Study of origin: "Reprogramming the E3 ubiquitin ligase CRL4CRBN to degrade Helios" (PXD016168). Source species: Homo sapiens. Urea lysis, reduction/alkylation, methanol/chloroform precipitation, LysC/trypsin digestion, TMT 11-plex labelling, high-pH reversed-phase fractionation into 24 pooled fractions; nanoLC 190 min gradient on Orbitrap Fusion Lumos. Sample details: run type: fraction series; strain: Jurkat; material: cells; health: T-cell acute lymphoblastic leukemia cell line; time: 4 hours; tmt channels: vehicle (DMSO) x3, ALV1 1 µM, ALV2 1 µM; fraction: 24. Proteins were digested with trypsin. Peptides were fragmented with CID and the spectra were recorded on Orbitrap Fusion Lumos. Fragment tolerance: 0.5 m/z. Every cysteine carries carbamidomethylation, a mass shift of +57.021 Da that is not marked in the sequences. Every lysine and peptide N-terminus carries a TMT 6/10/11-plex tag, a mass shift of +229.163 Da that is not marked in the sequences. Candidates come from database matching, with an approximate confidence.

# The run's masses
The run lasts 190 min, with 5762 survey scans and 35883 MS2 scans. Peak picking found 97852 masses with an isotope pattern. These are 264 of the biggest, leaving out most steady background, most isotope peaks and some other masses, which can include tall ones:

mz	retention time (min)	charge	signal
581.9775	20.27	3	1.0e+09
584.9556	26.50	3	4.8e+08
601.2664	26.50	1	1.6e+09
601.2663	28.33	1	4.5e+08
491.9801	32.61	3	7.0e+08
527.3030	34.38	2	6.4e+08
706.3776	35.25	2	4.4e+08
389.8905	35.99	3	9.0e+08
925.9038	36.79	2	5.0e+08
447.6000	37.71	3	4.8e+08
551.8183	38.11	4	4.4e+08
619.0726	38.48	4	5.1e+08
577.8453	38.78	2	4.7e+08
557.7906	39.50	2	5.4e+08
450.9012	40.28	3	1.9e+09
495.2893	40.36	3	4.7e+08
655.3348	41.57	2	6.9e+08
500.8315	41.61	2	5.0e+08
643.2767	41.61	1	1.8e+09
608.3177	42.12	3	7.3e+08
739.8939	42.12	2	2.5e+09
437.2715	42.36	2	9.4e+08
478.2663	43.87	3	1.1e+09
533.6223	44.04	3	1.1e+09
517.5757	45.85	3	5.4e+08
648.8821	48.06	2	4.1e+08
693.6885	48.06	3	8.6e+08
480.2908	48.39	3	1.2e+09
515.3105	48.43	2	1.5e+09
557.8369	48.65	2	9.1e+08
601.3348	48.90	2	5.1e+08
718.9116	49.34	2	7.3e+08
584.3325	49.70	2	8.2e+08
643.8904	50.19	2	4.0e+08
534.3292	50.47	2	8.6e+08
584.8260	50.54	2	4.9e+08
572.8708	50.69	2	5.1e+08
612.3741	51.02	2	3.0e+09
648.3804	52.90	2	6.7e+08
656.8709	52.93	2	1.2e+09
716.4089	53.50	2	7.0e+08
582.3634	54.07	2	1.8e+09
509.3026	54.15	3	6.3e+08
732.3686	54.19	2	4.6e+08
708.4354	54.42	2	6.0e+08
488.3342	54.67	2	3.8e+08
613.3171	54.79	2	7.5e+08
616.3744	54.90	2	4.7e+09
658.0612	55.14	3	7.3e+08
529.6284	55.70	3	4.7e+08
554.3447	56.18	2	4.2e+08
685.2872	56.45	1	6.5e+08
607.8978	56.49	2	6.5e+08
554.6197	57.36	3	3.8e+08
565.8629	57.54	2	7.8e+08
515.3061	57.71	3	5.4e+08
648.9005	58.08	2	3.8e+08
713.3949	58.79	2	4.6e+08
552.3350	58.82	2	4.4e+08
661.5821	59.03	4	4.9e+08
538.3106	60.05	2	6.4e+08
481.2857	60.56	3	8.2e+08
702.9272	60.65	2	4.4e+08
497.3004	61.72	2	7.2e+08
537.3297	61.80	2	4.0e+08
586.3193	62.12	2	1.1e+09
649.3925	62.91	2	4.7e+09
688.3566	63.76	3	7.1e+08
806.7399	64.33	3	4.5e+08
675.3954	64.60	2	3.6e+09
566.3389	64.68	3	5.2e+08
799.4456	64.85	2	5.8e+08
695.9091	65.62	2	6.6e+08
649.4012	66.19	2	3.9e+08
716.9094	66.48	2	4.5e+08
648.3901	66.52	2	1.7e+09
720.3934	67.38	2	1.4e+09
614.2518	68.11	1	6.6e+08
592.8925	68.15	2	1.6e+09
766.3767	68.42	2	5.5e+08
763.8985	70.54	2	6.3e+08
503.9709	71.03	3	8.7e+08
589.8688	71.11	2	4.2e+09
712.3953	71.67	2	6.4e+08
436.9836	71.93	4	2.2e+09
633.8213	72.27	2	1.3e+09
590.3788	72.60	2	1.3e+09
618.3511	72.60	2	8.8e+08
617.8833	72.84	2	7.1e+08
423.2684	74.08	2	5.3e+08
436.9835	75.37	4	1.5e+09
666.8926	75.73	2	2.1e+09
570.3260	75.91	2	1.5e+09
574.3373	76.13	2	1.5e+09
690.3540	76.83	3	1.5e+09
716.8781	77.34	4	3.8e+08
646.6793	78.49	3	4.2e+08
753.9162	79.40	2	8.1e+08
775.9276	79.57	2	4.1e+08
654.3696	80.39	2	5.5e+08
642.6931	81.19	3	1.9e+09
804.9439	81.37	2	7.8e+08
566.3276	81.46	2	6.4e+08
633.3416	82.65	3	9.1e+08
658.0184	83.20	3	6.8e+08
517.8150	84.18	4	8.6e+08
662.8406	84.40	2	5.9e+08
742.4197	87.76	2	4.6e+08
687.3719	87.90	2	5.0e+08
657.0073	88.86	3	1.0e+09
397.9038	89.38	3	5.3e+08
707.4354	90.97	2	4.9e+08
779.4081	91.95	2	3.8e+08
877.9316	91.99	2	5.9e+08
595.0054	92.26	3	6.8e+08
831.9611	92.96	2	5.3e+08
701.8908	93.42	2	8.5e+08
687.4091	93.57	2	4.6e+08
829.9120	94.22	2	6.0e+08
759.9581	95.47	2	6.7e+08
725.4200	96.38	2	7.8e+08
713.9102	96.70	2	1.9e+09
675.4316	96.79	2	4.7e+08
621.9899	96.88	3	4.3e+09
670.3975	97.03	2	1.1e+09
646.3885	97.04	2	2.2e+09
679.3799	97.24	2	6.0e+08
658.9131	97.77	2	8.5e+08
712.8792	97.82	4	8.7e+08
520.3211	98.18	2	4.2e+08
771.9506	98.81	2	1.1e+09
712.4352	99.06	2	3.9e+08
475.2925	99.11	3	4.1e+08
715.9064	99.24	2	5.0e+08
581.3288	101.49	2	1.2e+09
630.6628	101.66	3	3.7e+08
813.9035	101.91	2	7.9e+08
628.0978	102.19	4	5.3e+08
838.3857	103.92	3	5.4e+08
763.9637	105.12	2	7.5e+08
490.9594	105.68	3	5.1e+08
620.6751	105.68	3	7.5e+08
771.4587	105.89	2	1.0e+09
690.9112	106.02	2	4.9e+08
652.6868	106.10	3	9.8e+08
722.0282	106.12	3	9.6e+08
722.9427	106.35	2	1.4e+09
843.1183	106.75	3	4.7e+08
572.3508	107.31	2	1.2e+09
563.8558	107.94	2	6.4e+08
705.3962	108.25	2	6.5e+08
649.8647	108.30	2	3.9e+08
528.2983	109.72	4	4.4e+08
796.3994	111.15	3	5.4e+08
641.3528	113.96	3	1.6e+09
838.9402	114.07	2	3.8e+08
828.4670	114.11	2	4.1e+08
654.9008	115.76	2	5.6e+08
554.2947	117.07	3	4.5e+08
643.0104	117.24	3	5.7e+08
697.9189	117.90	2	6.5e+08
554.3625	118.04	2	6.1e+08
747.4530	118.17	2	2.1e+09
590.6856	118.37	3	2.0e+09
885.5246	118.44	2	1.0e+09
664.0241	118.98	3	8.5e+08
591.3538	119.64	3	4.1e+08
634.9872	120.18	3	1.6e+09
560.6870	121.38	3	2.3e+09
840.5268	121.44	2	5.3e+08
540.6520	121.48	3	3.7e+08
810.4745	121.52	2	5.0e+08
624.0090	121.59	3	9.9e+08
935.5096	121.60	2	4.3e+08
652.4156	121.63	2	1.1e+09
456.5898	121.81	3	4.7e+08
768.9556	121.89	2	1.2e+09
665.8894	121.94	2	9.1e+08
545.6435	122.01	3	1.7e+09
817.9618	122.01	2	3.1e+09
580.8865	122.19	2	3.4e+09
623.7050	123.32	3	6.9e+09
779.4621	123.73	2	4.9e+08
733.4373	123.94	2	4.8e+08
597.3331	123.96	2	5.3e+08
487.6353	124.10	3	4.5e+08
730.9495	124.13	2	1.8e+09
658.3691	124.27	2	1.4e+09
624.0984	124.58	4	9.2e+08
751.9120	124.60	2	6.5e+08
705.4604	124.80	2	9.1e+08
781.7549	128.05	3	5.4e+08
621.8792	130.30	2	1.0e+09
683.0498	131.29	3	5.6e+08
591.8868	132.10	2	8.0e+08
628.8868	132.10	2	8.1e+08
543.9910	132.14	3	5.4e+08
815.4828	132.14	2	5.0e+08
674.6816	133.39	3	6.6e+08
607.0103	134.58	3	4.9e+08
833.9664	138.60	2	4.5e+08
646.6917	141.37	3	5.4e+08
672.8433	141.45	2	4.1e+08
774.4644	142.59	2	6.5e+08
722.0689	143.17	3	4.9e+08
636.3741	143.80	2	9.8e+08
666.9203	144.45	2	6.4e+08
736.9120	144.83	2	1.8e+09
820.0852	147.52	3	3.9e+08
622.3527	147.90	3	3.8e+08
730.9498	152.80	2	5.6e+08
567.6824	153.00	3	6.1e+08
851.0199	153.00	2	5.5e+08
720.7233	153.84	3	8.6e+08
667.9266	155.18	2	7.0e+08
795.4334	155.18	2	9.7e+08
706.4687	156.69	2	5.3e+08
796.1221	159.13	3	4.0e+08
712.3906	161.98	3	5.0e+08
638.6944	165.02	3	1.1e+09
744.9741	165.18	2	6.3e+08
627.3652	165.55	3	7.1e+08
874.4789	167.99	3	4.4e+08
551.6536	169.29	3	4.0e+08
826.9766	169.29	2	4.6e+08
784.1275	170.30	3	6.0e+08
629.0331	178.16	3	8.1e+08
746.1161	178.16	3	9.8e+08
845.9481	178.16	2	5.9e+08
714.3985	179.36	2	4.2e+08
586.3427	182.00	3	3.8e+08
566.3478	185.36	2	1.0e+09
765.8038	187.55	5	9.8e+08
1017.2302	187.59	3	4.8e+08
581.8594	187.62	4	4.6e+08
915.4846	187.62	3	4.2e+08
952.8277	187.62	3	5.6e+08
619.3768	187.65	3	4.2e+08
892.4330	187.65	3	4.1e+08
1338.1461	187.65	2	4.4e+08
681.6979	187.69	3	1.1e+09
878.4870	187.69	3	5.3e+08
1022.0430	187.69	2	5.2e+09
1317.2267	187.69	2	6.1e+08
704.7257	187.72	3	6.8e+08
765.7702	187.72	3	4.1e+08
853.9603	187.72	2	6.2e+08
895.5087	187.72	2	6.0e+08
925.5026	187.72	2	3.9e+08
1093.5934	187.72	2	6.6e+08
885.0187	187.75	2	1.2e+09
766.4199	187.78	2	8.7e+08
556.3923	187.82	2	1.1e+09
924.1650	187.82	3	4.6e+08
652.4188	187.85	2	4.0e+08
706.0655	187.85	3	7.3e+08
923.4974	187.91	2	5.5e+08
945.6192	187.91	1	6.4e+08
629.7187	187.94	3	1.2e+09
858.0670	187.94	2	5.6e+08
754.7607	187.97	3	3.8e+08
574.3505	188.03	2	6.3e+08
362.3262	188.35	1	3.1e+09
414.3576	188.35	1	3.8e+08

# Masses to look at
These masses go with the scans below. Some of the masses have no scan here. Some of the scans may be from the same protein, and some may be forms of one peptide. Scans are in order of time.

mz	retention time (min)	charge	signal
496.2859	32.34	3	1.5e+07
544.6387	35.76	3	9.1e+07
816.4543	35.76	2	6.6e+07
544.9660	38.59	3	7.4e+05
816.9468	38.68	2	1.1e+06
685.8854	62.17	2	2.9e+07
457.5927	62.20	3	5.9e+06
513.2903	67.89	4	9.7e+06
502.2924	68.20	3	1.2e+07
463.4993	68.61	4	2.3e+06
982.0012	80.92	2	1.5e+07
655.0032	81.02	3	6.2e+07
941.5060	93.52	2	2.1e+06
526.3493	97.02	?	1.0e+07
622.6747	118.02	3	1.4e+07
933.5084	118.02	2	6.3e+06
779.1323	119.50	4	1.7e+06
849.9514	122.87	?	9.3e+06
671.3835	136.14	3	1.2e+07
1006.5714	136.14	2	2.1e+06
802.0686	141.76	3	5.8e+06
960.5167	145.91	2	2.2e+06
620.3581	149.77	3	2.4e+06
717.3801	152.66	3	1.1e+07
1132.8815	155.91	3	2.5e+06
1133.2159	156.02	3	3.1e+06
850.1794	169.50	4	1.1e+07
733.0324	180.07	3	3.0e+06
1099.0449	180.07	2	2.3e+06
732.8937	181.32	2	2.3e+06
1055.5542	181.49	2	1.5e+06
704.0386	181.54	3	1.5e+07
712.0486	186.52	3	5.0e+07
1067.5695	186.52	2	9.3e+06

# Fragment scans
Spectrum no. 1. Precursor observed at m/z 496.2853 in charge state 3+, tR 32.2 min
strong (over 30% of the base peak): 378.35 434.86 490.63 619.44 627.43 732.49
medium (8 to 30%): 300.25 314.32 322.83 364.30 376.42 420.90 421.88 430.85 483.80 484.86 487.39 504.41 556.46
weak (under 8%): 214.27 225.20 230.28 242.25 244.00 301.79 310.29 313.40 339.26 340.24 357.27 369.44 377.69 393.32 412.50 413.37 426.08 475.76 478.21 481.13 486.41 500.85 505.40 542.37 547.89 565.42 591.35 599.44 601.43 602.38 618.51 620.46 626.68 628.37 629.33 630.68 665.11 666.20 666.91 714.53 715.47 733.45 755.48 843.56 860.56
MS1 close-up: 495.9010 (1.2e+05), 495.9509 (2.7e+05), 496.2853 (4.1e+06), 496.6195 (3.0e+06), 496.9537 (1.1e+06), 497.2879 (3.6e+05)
Hits:
* YPHQLDQK, probability 0.99
Protein: Tubulin-specific chaperone E (TBCE, Q15813)
Annotated peaks:
m/z 314.32: b3++
m/z 376.42: y1+
m/z 378.35: b4++
m/z 393.32: b1+
m/z 421.88: y5-H2O++
m/z 430.85: y5++
m/z 434.86: b5++
m/z 486.41: y2-H2O+
m/z 487.39: y2-NH3+
m/z 490.63: p-H2O+++
m/z 504.41: y2+
m/z 505.40: y2+ M+1
m/z 556.46: b7++
m/z 599.44: a3+
m/z 602.38: y3-NH3+
m/z 619.44: y3+
m/z 620.46: y3+ M+1
m/z 627.43: b3+
m/z 628.37: b3+ M+1
m/z 732.49: y4+
m/z 733.45: y4+ M+1
m/z 755.48: b4+
m/z 843.56: y5-NH3+
m/z 860.56: y5+

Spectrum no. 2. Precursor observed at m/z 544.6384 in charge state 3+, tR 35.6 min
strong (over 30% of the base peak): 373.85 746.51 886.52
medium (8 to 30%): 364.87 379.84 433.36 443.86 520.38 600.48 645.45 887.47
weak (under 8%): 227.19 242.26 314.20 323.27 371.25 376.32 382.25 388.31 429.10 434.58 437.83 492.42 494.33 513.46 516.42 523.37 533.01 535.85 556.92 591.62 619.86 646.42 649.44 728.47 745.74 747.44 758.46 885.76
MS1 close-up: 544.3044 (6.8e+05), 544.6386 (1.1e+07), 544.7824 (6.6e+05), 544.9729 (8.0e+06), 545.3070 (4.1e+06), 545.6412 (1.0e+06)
Hits:
* NTAELQPESGK, probability 0.99
Protein: Protein phosphatase 1G (PPM1G, O15355)
Annotated peaks:
m/z 364.87: y5-H2O++
m/z 373.85: y5++
m/z 376.32: y1+
m/z 379.84: b5++
m/z 433.36: y2+
m/z 437.83: y6++
m/z 443.86: b6++
m/z 516.42: b3+
m/z 520.38: y3+
m/z 600.48: b9++
m/z 645.45: b4+
m/z 646.42: b4+ M+1
m/z 649.44: y4+
m/z 728.47: y5-H2O+
m/z 746.51: y5+
m/z 747.44: y5+ M+1
m/z 758.46: b5+
m/z 886.52: b6+
m/z 887.47: b6+ M+1

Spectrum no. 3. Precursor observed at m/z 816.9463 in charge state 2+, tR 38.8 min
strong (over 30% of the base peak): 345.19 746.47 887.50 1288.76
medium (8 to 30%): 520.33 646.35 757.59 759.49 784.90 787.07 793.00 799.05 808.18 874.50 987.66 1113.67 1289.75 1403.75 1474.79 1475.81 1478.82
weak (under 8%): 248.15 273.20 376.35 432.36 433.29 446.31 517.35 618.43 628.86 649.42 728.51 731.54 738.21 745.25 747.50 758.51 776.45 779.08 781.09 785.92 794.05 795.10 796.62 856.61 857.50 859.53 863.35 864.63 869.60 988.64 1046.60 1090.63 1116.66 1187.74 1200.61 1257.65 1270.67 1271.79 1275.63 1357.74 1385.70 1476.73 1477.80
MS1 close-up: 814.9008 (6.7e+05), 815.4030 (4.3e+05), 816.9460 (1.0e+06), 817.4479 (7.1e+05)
Compared with scan 2, the neutral mass is about 0.98 Da heavier. The peaks in common include that scan's y1+, y2+, y3+, y4+ and y5+.
Hits:
* N(+0.98)TAELQPESGK, probability 0.99
Protein: Protein phosphatase 1G (PPM1G, O15355)
Annotated peaks:
m/z 345.19: b1+
m/z 376.35: y1+
m/z 433.29: y2+
m/z 446.31: b2+
m/z 517.35: b3+
m/z 520.33: y3+
m/z 618.43: a4+
m/z 646.35: b4+
m/z 649.42: y4+
m/z 728.51: y5-H2O+
m/z 731.54: a5+
m/z 746.47: y5+
m/z 747.50: y5+ M+1
m/z 759.49: b5+
m/z 808.18: p-H2O++
m/z 856.61: y6-H2O+
m/z 857.50: y6-NH3+
m/z 859.53: a6+
m/z 869.60: b6-H2O+
m/z 874.50: y6+
m/z 887.50: b6+
m/z 987.66: y7+
m/z 988.64: y7+ M+1
m/z 1113.67: b8+
m/z 1116.66: y8+
m/z 1187.74: y9+
m/z 1200.61: b9+
m/z 1257.65: b10+
m/z 1270.67: y10-H2O+
m/z 1288.76: y10+
m/z 1289.75: y10+ M+1

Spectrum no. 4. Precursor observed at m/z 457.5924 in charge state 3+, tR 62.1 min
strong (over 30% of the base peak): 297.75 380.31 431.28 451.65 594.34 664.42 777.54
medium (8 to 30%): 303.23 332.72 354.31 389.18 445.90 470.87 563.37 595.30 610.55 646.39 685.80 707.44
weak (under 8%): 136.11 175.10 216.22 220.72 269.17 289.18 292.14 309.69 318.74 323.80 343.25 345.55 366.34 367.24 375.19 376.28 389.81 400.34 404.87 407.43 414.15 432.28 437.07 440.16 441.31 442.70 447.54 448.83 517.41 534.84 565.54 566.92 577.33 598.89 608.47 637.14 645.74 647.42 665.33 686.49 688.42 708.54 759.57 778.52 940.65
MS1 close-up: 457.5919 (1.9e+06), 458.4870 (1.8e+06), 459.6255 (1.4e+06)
Hits:
* AVYTLYQQR, probability 0.99
Protein: Testis-expressed protein 10 (TEX10, Q9NXF1)
Annotated peaks:
m/z 136.11: Y immonium
m/z 175.10: y1+
m/z 297.75: y4++
m/z 303.23: y2+
m/z 323.80: b4-H2O++
m/z 332.72: b4++
m/z 354.31: y5++
m/z 380.31: b5-H2O++
m/z 389.18: b5++
m/z 400.34: b2+
m/z 404.87: y6++
m/z 431.28: y3+
m/z 432.28: y3+ M+1
m/z 451.65: p-H2O+++
m/z 470.87: b6++
m/z 534.84: b7++
m/z 563.37: b3+
m/z 577.33: y4-NH3+
m/z 594.34: y4+
m/z 595.30: y4+ M+1
m/z 598.89: b8++
m/z 646.39: b4-H2O+
m/z 647.42: b4-H2O+ M+1
m/z 664.42: b4+
m/z 665.33: b4+ M+1
m/z 707.44: y5+
m/z 708.54: y5+ M+1
m/z 777.54: b5+
m/z 778.52: b5+ M+1
m/z 940.65: b6+

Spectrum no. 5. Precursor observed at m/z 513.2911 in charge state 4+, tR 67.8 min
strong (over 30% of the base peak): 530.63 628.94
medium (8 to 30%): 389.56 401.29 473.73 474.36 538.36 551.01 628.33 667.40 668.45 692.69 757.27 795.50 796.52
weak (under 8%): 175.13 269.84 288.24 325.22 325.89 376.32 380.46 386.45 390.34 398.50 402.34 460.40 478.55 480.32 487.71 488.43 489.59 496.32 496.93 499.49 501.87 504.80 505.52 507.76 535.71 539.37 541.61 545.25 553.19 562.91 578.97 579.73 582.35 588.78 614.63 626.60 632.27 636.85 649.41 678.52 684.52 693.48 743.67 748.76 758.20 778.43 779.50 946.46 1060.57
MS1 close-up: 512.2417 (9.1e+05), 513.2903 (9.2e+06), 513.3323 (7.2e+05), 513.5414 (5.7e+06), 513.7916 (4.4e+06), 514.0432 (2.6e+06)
Hits:
* RPNYGEIPVQEHLLR, probability 0.99
Protein: Cytospin-A (SPECC1L, Q69YQ0)
Annotated peaks:
m/z 269.84: y4++
m/z 288.24: y2+
m/z 398.50: y6++
m/z 401.29: y3+
m/z 473.73: b6++
m/z 496.32: y8++
m/z 530.63: b7++
m/z 538.36: y4+
m/z 539.37: y4+ M+1
m/z 551.01: b12+++
m/z 578.97: b8++
m/z 628.33: b9++
m/z 667.40: y5+
m/z 668.45: y5+ M+1
m/z 692.69: b10++
m/z 757.27: b11++
m/z 778.43: y6-NH3+
m/z 795.50: y6+

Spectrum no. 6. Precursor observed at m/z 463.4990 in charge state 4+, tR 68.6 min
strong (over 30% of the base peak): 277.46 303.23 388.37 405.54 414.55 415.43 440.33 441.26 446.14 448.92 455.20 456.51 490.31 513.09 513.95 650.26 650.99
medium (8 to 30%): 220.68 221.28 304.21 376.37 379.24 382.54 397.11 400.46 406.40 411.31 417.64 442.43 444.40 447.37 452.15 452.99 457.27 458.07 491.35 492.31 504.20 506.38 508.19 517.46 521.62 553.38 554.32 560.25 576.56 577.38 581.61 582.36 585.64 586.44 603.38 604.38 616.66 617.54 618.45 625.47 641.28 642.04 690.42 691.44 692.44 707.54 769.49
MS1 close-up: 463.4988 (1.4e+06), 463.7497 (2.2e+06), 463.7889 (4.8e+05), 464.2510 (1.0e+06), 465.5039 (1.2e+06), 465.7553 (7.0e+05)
Hits:
* MEISHLTQELHQR, probability 0.99
Protein: Centrosomal protein of 63 kDa (CEP63, Q96MT8)
Annotated peaks:
m/z 303.23: y2+
m/z 414.55: b5++
m/z 440.33: y3+
m/z 456.51: y7++
m/z 490.31: b2+
m/z 513.09: y8++
m/z 521.62: b7++
m/z 553.38: y4+
m/z 581.61: y9++
m/z 585.64: b8++
m/z 603.38: b3+
m/z 650.26: b9++
m/z 690.42: b4+

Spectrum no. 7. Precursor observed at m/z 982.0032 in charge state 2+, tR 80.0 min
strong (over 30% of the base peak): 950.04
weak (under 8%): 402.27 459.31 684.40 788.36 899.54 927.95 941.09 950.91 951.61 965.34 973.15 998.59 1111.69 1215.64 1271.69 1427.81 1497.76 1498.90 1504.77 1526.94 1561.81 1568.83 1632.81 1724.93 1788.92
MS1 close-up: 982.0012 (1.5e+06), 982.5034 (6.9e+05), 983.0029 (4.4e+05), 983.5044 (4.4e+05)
Hits:
* TAGPQSQVLCGVVM(+15.99)DR, probability 0.90
Protein: Alpha-adducin (ADD1, P35611)
Annotated peaks:
m/z 402.27: b2+
m/z 459.31: b3+
m/z 684.40: b5+
m/z 899.54: b7+
m/z 998.59: b8+
m/z 1111.69: b9+
m/z 1271.69: b10+
m/z 1427.81: b12+
m/z 1526.94: b13+
m/z 1561.81: y14+
m/z 1788.92: b15+

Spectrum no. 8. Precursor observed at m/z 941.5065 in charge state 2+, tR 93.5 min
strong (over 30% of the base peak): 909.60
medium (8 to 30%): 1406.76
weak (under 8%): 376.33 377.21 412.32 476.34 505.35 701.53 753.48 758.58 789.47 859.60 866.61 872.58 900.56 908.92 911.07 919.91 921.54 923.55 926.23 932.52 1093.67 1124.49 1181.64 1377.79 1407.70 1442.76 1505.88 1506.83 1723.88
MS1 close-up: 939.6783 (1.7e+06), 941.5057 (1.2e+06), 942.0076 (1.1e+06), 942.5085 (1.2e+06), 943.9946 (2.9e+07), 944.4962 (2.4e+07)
Hits:
* M(+15.99)VPSEFSTGPVEK, probability 0.99
Protein: INO80 complex subunit C (INO80C, Q6PI98)
Annotated peaks:
m/z 376.33: y1+
m/z 476.34: b2+
m/z 505.35: y2+
m/z 701.53: y4+
m/z 758.58: y5+
m/z 789.47: b5+
m/z 859.60: y6+
m/z 1093.67: y8+
m/z 1181.64: b9+
m/z 1377.79: b11+
m/z 1406.76: y11+
m/z 1407.70: y11+ M+1
m/z 1505.88: y12+
m/z 1506.83: b12+

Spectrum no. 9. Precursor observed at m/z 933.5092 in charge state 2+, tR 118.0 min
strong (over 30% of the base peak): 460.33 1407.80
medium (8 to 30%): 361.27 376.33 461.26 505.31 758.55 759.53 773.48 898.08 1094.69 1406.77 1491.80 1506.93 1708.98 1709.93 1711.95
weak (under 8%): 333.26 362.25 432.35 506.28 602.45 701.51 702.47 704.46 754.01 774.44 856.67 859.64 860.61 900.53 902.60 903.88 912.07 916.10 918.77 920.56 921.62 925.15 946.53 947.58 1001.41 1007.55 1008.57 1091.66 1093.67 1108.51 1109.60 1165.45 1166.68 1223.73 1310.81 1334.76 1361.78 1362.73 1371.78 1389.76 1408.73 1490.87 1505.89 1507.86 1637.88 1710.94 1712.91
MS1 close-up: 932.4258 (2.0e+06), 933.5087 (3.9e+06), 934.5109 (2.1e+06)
Compared with scan 8, the neutral mass is about 15.99 Da lighter. The peaks in common include that scan's y1+, y2+, y4+, y5+, y6+, y8+, y11+ and y12+. Moved by the same mass: scan 8's b2+ to 460.33, b5+ to 773.48, b11+ to 1361.78, b12+ to 1490.87.
Hits:
* MVPSEFSTGPVEK, probability 0.99
Protein: INO80 complex subunit C (INO80C, Q6PI98)
Annotated peaks:
m/z 333.26: a1+
m/z 361.27: b1+
m/z 362.25: b1+ M+1
m/z 376.33: y1+
m/z 432.35: a2+
m/z 460.33: b2+
m/z 461.26: b2+ M+1
m/z 505.31: y2+
m/z 506.28: y2+ M+1
m/z 701.51: y4+
m/z 758.55: y5+
m/z 773.48: b5+
m/z 859.64: y6+
m/z 902.60: b6-H2O+
m/z 920.56: b6+
m/z 946.53: y7+
m/z 1007.55: b7+
m/z 1008.57: b7+ M+1
m/z 1093.67: y8+
m/z 1108.51: b8+
m/z 1361.78: b11+
m/z 1389.76: y11-NH3+
m/z 1406.77: y11+
m/z 1490.87: b12+
m/z 1505.89: y12+

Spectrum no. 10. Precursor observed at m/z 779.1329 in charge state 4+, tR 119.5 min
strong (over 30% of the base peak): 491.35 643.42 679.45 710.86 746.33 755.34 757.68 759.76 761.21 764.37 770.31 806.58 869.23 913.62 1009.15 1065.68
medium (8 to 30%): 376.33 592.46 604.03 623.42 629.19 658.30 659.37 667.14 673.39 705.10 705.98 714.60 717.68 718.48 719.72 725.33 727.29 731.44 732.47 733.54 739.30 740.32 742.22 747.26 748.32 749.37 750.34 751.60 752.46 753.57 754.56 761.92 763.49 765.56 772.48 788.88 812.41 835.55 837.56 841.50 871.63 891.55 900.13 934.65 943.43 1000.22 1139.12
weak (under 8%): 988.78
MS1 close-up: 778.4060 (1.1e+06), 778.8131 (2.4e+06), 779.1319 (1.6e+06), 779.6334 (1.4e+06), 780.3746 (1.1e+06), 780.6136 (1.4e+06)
Hits:
* GHSGAVMELHYNTDGSMLFSASTDK, probability 0.99
Protein: U5 small nuclear ribonucleoprotein 40 kDa protein (SNRNP40, Q96DI7)
Annotated peaks:
m/z 376.33: y1+
m/z 491.35: y2+
m/z 592.46: y3+
m/z 679.45: y4+
m/z 710.86: b18+++
m/z 749.37: y18+++
m/z 759.76: b19+++
m/z 763.49: b12++
m/z 837.56: y6+
m/z 871.63: b14++
m/z 900.13: b15++
m/z 913.62: b24+++
m/z 934.65: b16-H2O++
m/z 943.43: b16++ or y24+++
m/z 1009.15: b17++
m/z 1065.68: b18++
m/z 1139.12: b19++

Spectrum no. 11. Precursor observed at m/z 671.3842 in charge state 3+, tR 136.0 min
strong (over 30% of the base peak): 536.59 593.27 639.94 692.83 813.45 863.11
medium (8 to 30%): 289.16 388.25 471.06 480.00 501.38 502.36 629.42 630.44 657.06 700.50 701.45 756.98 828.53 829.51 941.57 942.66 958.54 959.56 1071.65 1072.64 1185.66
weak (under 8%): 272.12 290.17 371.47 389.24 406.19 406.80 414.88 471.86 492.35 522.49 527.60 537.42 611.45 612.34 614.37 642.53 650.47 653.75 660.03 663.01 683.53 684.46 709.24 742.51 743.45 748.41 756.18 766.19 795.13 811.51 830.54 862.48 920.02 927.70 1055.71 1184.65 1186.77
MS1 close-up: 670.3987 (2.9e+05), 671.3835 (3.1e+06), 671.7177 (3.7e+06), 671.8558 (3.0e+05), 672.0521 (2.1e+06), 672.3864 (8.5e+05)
Hits:
* ALAEQSEIIQAQLVNR, probability 0.99
Protein: Centrosomal protein of 63 kDa (CEP63, Q96MT8)
Annotated peaks:
m/z 289.16: y2+
m/z 388.25: y3+
m/z 389.24: y3+ M+1
m/z 414.88: y7++
m/z 480.00: b7++
m/z 501.38: y4+
m/z 502.36: y4+ M+1
m/z 536.59: b8++
m/z 593.27: b9++
m/z 611.45: y5-H2O+
m/z 614.37: b4+
m/z 629.42: y5+
m/z 630.44: y5+ M+1
m/z 657.06: b10++
m/z 692.83: b11++
m/z 700.50: y6+
m/z 701.45: y6+ M+1
m/z 742.51: b5+
m/z 743.45: b5+ M+1
m/z 813.45: b13++
m/z 828.53: y7+
m/z 941.57: y8+
m/z 958.54: b7+
m/z 1071.65: b8+
m/z 1184.65: b9+

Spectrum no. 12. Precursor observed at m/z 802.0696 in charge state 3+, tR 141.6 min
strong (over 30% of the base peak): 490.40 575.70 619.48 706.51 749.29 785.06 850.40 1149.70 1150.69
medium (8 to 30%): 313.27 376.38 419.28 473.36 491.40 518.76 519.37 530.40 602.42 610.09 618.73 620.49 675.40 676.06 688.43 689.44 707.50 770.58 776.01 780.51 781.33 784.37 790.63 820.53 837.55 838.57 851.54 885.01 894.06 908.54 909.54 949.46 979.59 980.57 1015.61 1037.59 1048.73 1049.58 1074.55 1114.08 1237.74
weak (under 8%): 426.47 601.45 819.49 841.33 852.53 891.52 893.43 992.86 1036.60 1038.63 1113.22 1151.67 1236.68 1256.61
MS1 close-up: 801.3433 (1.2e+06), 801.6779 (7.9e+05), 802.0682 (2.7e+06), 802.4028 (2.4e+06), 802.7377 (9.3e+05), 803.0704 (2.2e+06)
Hits:
* ASASSFAQGISMEAMSENK, probability 0.99
Protein: INO80 complex subunit C (INO80C, Q6PI98)
Annotated peaks:
m/z 376.38: y1+
m/z 419.28: y5++
m/z 426.47: b7++
m/z 473.36: y2-NH3+
m/z 490.40: y2+
m/z 491.40: y2+ M+1
m/z 518.76: b9++
m/z 575.70: b10++
m/z 601.45: y3-H2O+
m/z 602.42: y3-NH3+
m/z 610.09: b11-H2O++
m/z 619.48: y3+
m/z 620.49: y3+ M+1
m/z 675.40: b12-H2O++
m/z 688.43: y4-H2O+
m/z 689.44: y4-NH3+
m/z 706.51: y4+
m/z 707.50: y4+ M+1
m/z 749.29: b13++
m/z 780.51: b6+
m/z 784.37: b14++
m/z 819.49: y5-H2O+
m/z 820.53: y5-NH3+
m/z 837.55: y5+
m/z 838.57: y5+ M+1
m/z 850.40: b15++
m/z 891.52: y6-NH3+
m/z 893.43: b16++
m/z 908.54: y6+
m/z 909.54: y6+ M+1
m/z 979.59: b8+
m/z 980.57: b8+ M+1
m/z 1036.60: b9+
m/z 1037.59: y7+
m/z 1038.63: y7+ M+1
m/z 1149.70: b10+
m/z 1236.68: b11+

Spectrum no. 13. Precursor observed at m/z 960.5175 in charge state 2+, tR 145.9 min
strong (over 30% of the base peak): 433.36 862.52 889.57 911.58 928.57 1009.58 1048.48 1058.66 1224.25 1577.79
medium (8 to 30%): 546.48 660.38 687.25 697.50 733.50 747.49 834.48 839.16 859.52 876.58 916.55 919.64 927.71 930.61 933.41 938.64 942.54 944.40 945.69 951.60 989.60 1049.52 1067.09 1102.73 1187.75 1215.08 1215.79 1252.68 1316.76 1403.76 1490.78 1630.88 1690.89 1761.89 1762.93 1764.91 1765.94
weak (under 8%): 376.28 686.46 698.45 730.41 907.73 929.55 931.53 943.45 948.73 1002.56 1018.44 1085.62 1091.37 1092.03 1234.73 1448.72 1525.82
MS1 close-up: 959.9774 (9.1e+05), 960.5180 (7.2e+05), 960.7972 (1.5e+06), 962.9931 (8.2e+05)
Hits:
* LSSSEEFPQTLSLPR, probability 0.99
Protein: Centrosomal protein of 68 kDa (CEP68, Q76N32)
Annotated peaks:
m/z 686.46: y6+
m/z 733.50: b5+
m/z 834.48: a6+
m/z 862.52: b6+
m/z 911.58: y8+
m/z 951.60: p-H2O++
m/z 1009.58: b7+
m/z 1058.66: y9+
m/z 1187.75: y10+
m/z 1234.73: b9+
m/z 1316.76: y11+
m/z 1403.76: y12+
m/z 1448.72: b11+
m/z 1490.78: y13+
m/z 1577.79: y14+
m/z 1630.88: b13-H2O+

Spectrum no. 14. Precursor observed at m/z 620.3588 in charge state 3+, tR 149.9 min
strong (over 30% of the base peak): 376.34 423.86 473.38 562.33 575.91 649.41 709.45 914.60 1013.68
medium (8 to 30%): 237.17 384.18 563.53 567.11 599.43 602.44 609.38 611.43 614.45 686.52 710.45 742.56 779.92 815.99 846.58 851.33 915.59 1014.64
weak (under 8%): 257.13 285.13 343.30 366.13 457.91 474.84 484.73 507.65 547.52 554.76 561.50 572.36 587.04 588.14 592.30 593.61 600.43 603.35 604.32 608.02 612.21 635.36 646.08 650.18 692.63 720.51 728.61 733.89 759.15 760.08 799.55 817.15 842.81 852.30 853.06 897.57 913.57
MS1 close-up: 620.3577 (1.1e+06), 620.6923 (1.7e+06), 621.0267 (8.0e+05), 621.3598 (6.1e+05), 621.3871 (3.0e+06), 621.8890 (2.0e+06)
Hits:
* ITQNLDVHFWK, probability 0.99
Protein: Hormone-sensitive lipase (LIPE, Q05469)
Annotated peaks:
m/z 343.30: b1+
m/z 376.34: y1+
m/z 423.86: y4++
m/z 457.91: b6++
m/z 473.38: y5++
m/z 562.33: y2+
m/z 563.53: y2+ M+1
m/z 567.11: b8-H2O++
m/z 572.36: b3+
m/z 575.91: b8++
m/z 614.45: p-H2O+++
m/z 649.41: b9++
m/z 686.52: b4+
m/z 709.45: y3+
m/z 710.45: y3+ M+1
m/z 742.56: b10++
m/z 759.15: y10++
m/z 799.55: b5+
m/z 846.58: y4+
m/z 897.57: b6-NH3+
m/z 914.60: b6+
m/z 915.59: b6+ M+1
m/z 1013.68: b7+
m/z 1014.64: b7+ M+1

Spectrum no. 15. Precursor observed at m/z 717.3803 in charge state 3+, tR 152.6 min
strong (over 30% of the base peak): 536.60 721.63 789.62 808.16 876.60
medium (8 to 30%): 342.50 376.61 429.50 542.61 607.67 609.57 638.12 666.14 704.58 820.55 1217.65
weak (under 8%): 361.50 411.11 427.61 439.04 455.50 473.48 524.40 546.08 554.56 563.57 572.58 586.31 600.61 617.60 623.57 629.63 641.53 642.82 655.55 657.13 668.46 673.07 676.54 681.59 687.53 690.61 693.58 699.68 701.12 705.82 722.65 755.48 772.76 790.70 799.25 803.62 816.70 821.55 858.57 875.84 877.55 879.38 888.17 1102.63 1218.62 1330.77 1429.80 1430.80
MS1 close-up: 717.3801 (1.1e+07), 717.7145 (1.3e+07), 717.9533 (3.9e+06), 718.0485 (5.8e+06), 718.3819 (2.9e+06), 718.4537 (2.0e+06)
Hits:
* GM(+15.99)ELLSPEDLVNACK, probability 0.99
Protein: Vacuolar protein-sorting-associated protein 36 (VPS36, Q86VN1)
Annotated peaks:
m/z 361.50: y4++
m/z 376.61: y1+
m/z 411.11: y5++
m/z 536.60: y2+
m/z 563.57: b3+
m/z 600.61: b9-H2O++
m/z 607.67: y3+
m/z 609.57: b9++
m/z 638.12: y9++
m/z 657.13: b10-H2O++
m/z 666.14: b10++
m/z 676.54: b4+
m/z 681.59: y10++
m/z 704.58: y4-NH3+
m/z 721.63: y4+
m/z 722.65: y4+ M+1
m/z 772.76: b12++
m/z 789.62: b5+
m/z 790.70: b5+ M+1
m/z 799.25: b13-H2O++
m/z 803.62: y5-NH3+
m/z 808.16: b13++
m/z 820.55: y5+
m/z 821.55: y5+ M+1
m/z 858.57: b6-H2O+
m/z 876.60: b6+
m/z 877.55: b6+ M+1
m/z 888.17: b14++
m/z 1102.63: b8+
m/z 1217.65: b9+
m/z 1218.62: b9+ M+1
m/z 1330.77: b10+
m/z 1429.80: b11+
m/z 1430.80: b11+ M+1

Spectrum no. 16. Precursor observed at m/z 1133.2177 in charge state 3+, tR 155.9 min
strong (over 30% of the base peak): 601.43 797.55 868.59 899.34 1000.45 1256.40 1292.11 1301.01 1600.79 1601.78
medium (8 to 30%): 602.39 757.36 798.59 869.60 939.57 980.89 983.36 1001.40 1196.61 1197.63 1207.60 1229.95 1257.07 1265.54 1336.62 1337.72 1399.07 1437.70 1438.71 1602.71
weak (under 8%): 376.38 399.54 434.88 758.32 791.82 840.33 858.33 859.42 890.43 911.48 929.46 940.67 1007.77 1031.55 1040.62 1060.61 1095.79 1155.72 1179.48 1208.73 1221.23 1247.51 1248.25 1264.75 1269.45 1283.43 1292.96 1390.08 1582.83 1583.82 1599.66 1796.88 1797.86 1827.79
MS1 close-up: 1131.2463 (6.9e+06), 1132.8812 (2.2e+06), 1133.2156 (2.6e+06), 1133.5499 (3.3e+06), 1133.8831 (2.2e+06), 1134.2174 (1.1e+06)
Hits:
* IAGDGDTSNFETYPEN(+0.98)DWDTAAPVPQK, probability 0.85
* something else, probability 0.15
Protein: cAMP-dependent protein kinase catalytic subunit PRKX (PRKX, P51817)
Annotated peaks:
m/z 376.38: y1+
m/z 399.54: y5++
m/z 434.88: y6++
m/z 601.43: y3+
m/z 602.39: y3+ M+1
m/z 791.82: b13-H2O++
m/z 797.55: y5+
m/z 798.59: y5+ M+1
m/z 840.33: b14-H2O++
m/z 859.42: b7+
m/z 868.59: y6+
m/z 869.60: y6+ M+1
m/z 899.34: y14++
m/z 939.57: y7+
m/z 940.67: y7+ M+1
m/z 980.89: y15++
m/z 1031.55: y16++
m/z 1040.62: y8+
m/z 1060.61: b9+
m/z 1155.72: y9+
m/z 1207.60: b10+
m/z 1208.73: b10+ M+1
m/z 1221.23: b20-H2O++
m/z 1229.95: b20++
m/z 1256.40: b21-H2O++
m/z 1265.54: b21++
m/z 1292.11: b22-H2O++
m/z 1301.01: b22++
m/z 1336.62: b11+
m/z 1337.72: b11+ M+1
m/z 1390.08: b24-H2O++
m/z 1399.07: b24++
m/z 1437.70: b12+
m/z 1438.71: b12+ M+1
m/z 1582.83: b13-H2O+
m/z 1583.82: b13-H2O+ M+1
m/z 1600.79: b13+
m/z 1601.78: b13+ M+1

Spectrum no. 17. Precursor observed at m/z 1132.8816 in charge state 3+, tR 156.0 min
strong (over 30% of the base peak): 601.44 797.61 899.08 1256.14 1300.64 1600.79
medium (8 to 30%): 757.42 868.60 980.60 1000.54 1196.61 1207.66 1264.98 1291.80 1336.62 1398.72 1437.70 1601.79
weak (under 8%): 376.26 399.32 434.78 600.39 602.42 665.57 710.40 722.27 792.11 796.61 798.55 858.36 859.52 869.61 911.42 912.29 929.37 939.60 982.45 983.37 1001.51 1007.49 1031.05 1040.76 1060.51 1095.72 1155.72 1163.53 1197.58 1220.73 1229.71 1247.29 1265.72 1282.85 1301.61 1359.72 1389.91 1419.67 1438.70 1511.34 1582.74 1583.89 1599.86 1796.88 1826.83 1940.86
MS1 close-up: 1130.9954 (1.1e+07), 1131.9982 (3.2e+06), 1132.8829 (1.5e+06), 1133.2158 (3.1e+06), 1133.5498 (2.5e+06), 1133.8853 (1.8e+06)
Compared with scan 16, the neutral mass is about 1.01 Da lighter. The peaks in common include that scan's y5++, y6+, y6++, y7+, y8+, y9+, y14++ and y15++.
Hits:
* IAGDGDTSNFETYPENDWDTAAPVPQK, probability 0.99
Protein: cAMP-dependent protein kinase catalytic subunit PRKX (PRKX, P51817)
Annotated peaks:
m/z 376.26: y1+
m/z 399.32: y5++
m/z 434.78: y6++
m/z 601.44: y3+
m/z 602.42: y3+ M+1
m/z 792.11: b13-H2O++
m/z 797.61: y5+
m/z 798.55: y5+ M+1
m/z 859.52: b7+
m/z 868.60: y6+
m/z 869.61: y6+ M+1
m/z 899.08: y14++
m/z 939.60: y7+
m/z 980.60: y15++
m/z 1031.05: y16++
m/z 1040.76: y8+
m/z 1060.51: b9+
m/z 1095.72: y17++
m/z 1155.72: y9+
m/z 1207.66: b10+
m/z 1220.73: b20-H2O++
m/z 1229.71: b20++
m/z 1256.14: b21-H2O++
m/z 1264.98: b21++
m/z 1291.80: b22-H2O++
m/z 1300.64: b22++
m/z 1336.62: b11+
m/z 1398.72: b24++
m/z 1419.67: b12-H2O+
m/z 1437.70: b12+
m/z 1438.70: b12+ M+1
m/z 1582.74: b13-H2O+
m/z 1583.89: b13-H2O+ M+1
m/z 1600.79: b13+
m/z 1601.79: b13+ M+1
m/z 1796.88: y14+
m/z 1826.83: b15+
m/z 1940.86: b16+

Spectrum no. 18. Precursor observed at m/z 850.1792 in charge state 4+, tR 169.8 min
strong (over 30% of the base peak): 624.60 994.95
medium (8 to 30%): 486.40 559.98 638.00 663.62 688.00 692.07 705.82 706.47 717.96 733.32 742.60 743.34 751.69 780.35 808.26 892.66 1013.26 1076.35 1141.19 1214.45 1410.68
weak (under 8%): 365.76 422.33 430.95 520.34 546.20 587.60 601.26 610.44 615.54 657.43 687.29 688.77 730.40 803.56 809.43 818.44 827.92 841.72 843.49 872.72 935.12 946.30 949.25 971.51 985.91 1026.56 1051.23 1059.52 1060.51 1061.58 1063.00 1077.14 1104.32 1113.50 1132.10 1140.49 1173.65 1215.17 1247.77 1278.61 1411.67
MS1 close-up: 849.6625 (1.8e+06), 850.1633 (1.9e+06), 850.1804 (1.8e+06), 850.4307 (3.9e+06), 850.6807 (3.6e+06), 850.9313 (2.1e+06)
Hits:
* YAHELQFEYPFEIQVTGGCELHSGK, probability 0.99
Protein: T-cell surface glycoprotein CD1a (CD1A, P06126)
Annotated peaks:
m/z 365.76: b4++
m/z 422.33: b5++
m/z 486.40: b6++
m/z 520.34: y3+
m/z 559.98: b7++
m/z 601.26: b3+
m/z 624.60: b8++
m/z 638.00: y10++
m/z 657.43: y4+
m/z 663.62: y16+++
m/z 705.82: b9++
m/z 717.96: y17+++
m/z 730.40: b4+
m/z 742.60: y12-H2O++
m/z 751.69: y12++
m/z 808.26: y13++
m/z 827.92: b11++
m/z 843.49: b5+
m/z 872.72: y14++
m/z 892.66: b12++
m/z 949.25: b13++
m/z 971.51: b6+
m/z 994.95: y16++
m/z 1013.26: b14++
m/z 1059.52: y7+
m/z 1076.35: y17++
m/z 1140.49: y18++
m/z 1173.65: y9+
m/z 1214.45: y19++
m/z 1247.77: b8+
m/z 1410.68: b9+
m/z 1411.67: b9+ M+1

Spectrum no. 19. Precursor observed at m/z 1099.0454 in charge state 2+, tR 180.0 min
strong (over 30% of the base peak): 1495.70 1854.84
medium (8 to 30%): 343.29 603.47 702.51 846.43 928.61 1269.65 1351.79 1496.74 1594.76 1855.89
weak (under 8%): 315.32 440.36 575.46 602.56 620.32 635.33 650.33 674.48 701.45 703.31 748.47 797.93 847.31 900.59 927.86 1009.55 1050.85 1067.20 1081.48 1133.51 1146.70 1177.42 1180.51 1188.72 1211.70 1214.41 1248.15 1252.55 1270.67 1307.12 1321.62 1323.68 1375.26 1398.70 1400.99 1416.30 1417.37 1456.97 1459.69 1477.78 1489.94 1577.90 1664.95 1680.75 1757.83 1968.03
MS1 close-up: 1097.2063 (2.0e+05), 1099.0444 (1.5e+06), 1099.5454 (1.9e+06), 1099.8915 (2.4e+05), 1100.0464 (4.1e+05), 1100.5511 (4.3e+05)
Hits:
* LPYVPEPYYPESGWDR, probability 0.99
Protein: Complex I assembly factor TIMMDC1, mitochondrial (TIMMDC1, Q9NPL8)
Annotated peaks:
m/z 315.32: a1+
m/z 343.29: b1+
m/z 440.36: b2+
m/z 575.46: a3+
m/z 603.47: b3+
m/z 620.32: y5+
m/z 674.48: a4+
m/z 702.51: b4+
m/z 703.31: b4+ M+1
m/z 846.43: y7+
m/z 847.31: y7+ M+1
m/z 927.86: y15++
m/z 928.61: b6+
m/z 1009.55: y8+
m/z 1188.72: b8+
m/z 1269.65: y10+
m/z 1270.67: y10+ M+1
m/z 1351.79: b9+
m/z 1398.70: y11+
m/z 1477.78: y12-H2O+
m/z 1495.70: y12+
m/z 1496.74: y12+ M+1
m/z 1577.90: b11+
m/z 1594.76: y13+
m/z 1664.95: b12+
m/z 1757.83: y14+
m/z 1854.84: y15+
m/z 1855.89: y15+ M+1

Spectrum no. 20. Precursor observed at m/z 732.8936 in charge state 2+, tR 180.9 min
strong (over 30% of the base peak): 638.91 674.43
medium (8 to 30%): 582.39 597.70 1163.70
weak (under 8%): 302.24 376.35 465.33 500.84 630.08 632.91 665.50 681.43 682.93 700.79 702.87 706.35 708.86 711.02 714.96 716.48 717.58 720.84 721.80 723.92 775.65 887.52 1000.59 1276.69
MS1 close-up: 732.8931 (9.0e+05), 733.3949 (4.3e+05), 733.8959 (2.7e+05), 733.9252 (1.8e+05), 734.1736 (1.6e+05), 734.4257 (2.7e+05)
Hits:
* LEENGDLYLAV, probability 0.90
Protein: WD repeat-containing protein 41 (WDR41, Q9HAD4)
Annotated peaks:
m/z 302.24: y3+
m/z 465.33: y4+
m/z 723.92: p-H2O++
m/z 887.52: b6+
m/z 1000.59: b7+
m/z 1163.70: b8+
m/z 1276.69: b9+

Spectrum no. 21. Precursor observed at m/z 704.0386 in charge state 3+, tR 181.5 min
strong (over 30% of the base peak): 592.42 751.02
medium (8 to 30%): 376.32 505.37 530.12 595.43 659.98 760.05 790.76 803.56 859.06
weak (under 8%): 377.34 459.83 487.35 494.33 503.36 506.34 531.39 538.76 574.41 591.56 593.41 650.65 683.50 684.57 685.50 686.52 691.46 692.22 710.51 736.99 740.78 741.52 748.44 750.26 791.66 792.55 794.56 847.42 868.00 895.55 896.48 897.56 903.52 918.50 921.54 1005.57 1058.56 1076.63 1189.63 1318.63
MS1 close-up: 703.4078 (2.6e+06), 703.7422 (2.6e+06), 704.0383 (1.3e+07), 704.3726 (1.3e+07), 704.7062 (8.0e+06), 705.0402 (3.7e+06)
Hits:
* EEEMVASALETVSEK, probability 0.99
Protein: Vacuolar protein-sorting-associated protein 36 (VPS36, Q86VN1)
Annotated peaks:
m/z 376.32: y1+
m/z 377.34: y1+ M+1
m/z 494.33: b7-H2O++
m/z 505.37: y2+
m/z 506.34: y2+ M+1
m/z 530.12: b8-H2O++
m/z 538.76: b8++
m/z 574.41: y3-H2O+
m/z 592.42: y3+
m/z 593.41: y3+ M+1
m/z 595.43: b9++
m/z 659.98: b10++
m/z 691.46: y4+
m/z 710.51: b11++
m/z 751.02: b12-H2O++
m/z 760.05: b12++
m/z 792.55: y5+
m/z 794.56: b13-H2O++
m/z 803.56: b13++
m/z 847.42: b5+
m/z 859.06: b14-H2O++
m/z 918.50: b6+
m/z 921.54: y6+
m/z 1005.57: b7+
m/z 1076.63: b8+
m/z 1189.63: b9+

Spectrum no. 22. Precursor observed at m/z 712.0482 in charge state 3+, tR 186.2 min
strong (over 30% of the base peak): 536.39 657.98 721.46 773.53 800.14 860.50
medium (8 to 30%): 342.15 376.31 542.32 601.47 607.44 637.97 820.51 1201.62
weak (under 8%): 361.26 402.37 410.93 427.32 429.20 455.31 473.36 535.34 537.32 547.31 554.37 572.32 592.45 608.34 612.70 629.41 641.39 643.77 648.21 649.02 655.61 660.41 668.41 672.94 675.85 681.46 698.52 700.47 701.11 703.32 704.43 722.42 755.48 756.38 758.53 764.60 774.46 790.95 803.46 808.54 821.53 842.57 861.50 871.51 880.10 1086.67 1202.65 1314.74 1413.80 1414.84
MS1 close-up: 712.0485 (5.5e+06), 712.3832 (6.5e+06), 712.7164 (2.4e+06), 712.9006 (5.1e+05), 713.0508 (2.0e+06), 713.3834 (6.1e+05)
Relative to scan 15, this peptide measures about 16.00 Da lighter. Recurring here: scan 15's y2+, y3+, y4+, y4++, y5+, y5++, y9++ and y10++. Moved by the same mass: scan 15's b3+ to 547.31, b4+ to 660.41, b5+ to 773.53, b6+ to 860.50, b8+ to 1086.67.
Hits:
* GMELLSPEDLVNACK, probability 0.99
Protein: Vacuolar protein-sorting-associated protein 36 (VPS36, Q86VN1)
Annotated peaks:
m/z 361.26: y4++
m/z 376.31: y1+
m/z 410.93: y5++
m/z 536.39: y2+
m/z 537.32: y2+ M+1
m/z 547.31: b3+
m/z 592.45: b9-H2O++
m/z 601.47: b9++
m/z 607.44: y3+
m/z 608.34: y3+ M+1
m/z 637.97: y9++
m/z 649.02: b10-H2O++
m/z 657.98: b10++
m/z 660.41: b4+
m/z 681.46: y10++
m/z 698.52: b11-H2O++
m/z 704.43: y4-NH3+
m/z 721.46: y4+
m/z 722.42: y4+ M+1
m/z 764.60: b12++
m/z 773.53: b5+
m/z 774.46: b5+ M+1
m/z 790.95: b13-H2O++
m/z 800.14: b13++
m/z 803.46: y5-NH3+
m/z 820.51: y5+
m/z 821.53: y5+ M+1
m/z 842.57: b6-H2O+
m/z 860.50: b6+
m/z 861.50: b6+ M+1
m/z 880.10: b14++
m/z 1086.67: b8+
m/z 1201.62: b9+
m/z 1202.65: b9+ M+1
m/z 1314.74: b10+
m/z 1413.80: b11+
m/z 1414.84: b11+ M+1

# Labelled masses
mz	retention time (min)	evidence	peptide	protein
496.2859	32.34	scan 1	YPHQLDQK	TBCE
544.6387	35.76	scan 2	NTAELQPESGK	PPM1G
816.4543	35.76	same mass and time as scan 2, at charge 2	NTAELQPESGK	PPM1G
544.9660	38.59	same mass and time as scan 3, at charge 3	N(+0.98)TAELQPESGK	PPM1G
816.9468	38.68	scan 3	N(+0.98)TAELQPESGK	PPM1G
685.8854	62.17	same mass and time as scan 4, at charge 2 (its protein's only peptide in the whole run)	AVYTLYQQR	TEX10 (rests on one peptide)
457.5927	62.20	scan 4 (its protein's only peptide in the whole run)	AVYTLYQQR	TEX10 (rests on one peptide)
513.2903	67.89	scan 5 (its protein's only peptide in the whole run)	RPNYGEIPVQEHLLR	SPECC1L (rests on one peptide)
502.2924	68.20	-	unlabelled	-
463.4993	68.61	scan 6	MEISHLTQELHQR	CEP63
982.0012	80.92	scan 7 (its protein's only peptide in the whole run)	TAGPQSQVLCGVVM(+15.99)DR	ADD1 (rests on one peptide)
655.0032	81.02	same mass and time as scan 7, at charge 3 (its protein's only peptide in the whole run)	TAGPQSQVLCGVVM(+15.99)DR	ADD1 (rests on one peptide)
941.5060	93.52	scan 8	M(+15.99)VPSEFSTGPVEK	INO80C
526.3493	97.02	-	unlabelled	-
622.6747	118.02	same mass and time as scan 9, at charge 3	MVPSEFSTGPVEK	INO80C
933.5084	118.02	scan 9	MVPSEFSTGPVEK	INO80C
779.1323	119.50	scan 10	GHSGAVMELHYNTDGSMLFSASTDK	SNRNP40
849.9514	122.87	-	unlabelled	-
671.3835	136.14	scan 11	ALAEQSEIIQAQLVNR	CEP63
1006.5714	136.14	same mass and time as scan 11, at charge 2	ALAEQSEIIQAQLVNR	CEP63
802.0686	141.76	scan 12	ASASSFAQGISMEAMSENK	INO80C
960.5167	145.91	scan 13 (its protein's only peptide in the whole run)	LSSSEEFPQTLSLPR	CEP68 (rests on one peptide)
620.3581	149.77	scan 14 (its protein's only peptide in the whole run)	ITQNLDVHFWK	LIPE (rests on one peptide)
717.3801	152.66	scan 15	GM(+15.99)ELLSPEDLVNACK	VPS36
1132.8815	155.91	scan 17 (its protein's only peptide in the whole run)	IAGDGDTSNFETYPENDWDTAAPVPQK	PRKX (rests on one peptide)
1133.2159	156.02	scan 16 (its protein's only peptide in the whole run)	IAGDGDTSNFETYPEN(+0.98)DWDTAAPVPQK	PRKX (rests on one peptide)
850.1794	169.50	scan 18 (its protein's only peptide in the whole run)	YAHELQFEYPFEIQVTGGCELHSGK	CD1A (rests on one peptide)
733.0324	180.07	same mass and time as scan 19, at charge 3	LPYVPEPYYPESGWDR	TIMMDC1
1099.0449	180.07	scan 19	LPYVPEPYYPESGWDR	TIMMDC1
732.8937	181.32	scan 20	LEENGDLYLAV	WDR41
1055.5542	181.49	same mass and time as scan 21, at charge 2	EEEMVASALETVSEK	VPS36
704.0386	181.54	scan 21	EEEMVASALETVSEK	VPS36
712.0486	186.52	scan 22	GMELLSPEDLVNACK	VPS36
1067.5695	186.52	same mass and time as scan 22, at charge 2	GMELLSPEDLVNACK	VPS36

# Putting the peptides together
- Scans 6 and 11: 2 peptides of Centrosomal protein of 63 kDa (CEP63, Q96MT8). These scans cover residues 176-191 and 415-427 of its 703 residues.
- Scans 8, 9 and 12: 2 peptides of INO80 complex subunit C (INO80C, Q6PI98). These scans cover residues 45-76 of its 192 residues.
- Scans 15, 21 and 22: 2 peptides of Vacuolar protein-sorting-associated protein 36 (VPS36, Q86VN1). These scans cover residues 278-292 and 320-334 of its 386 residues.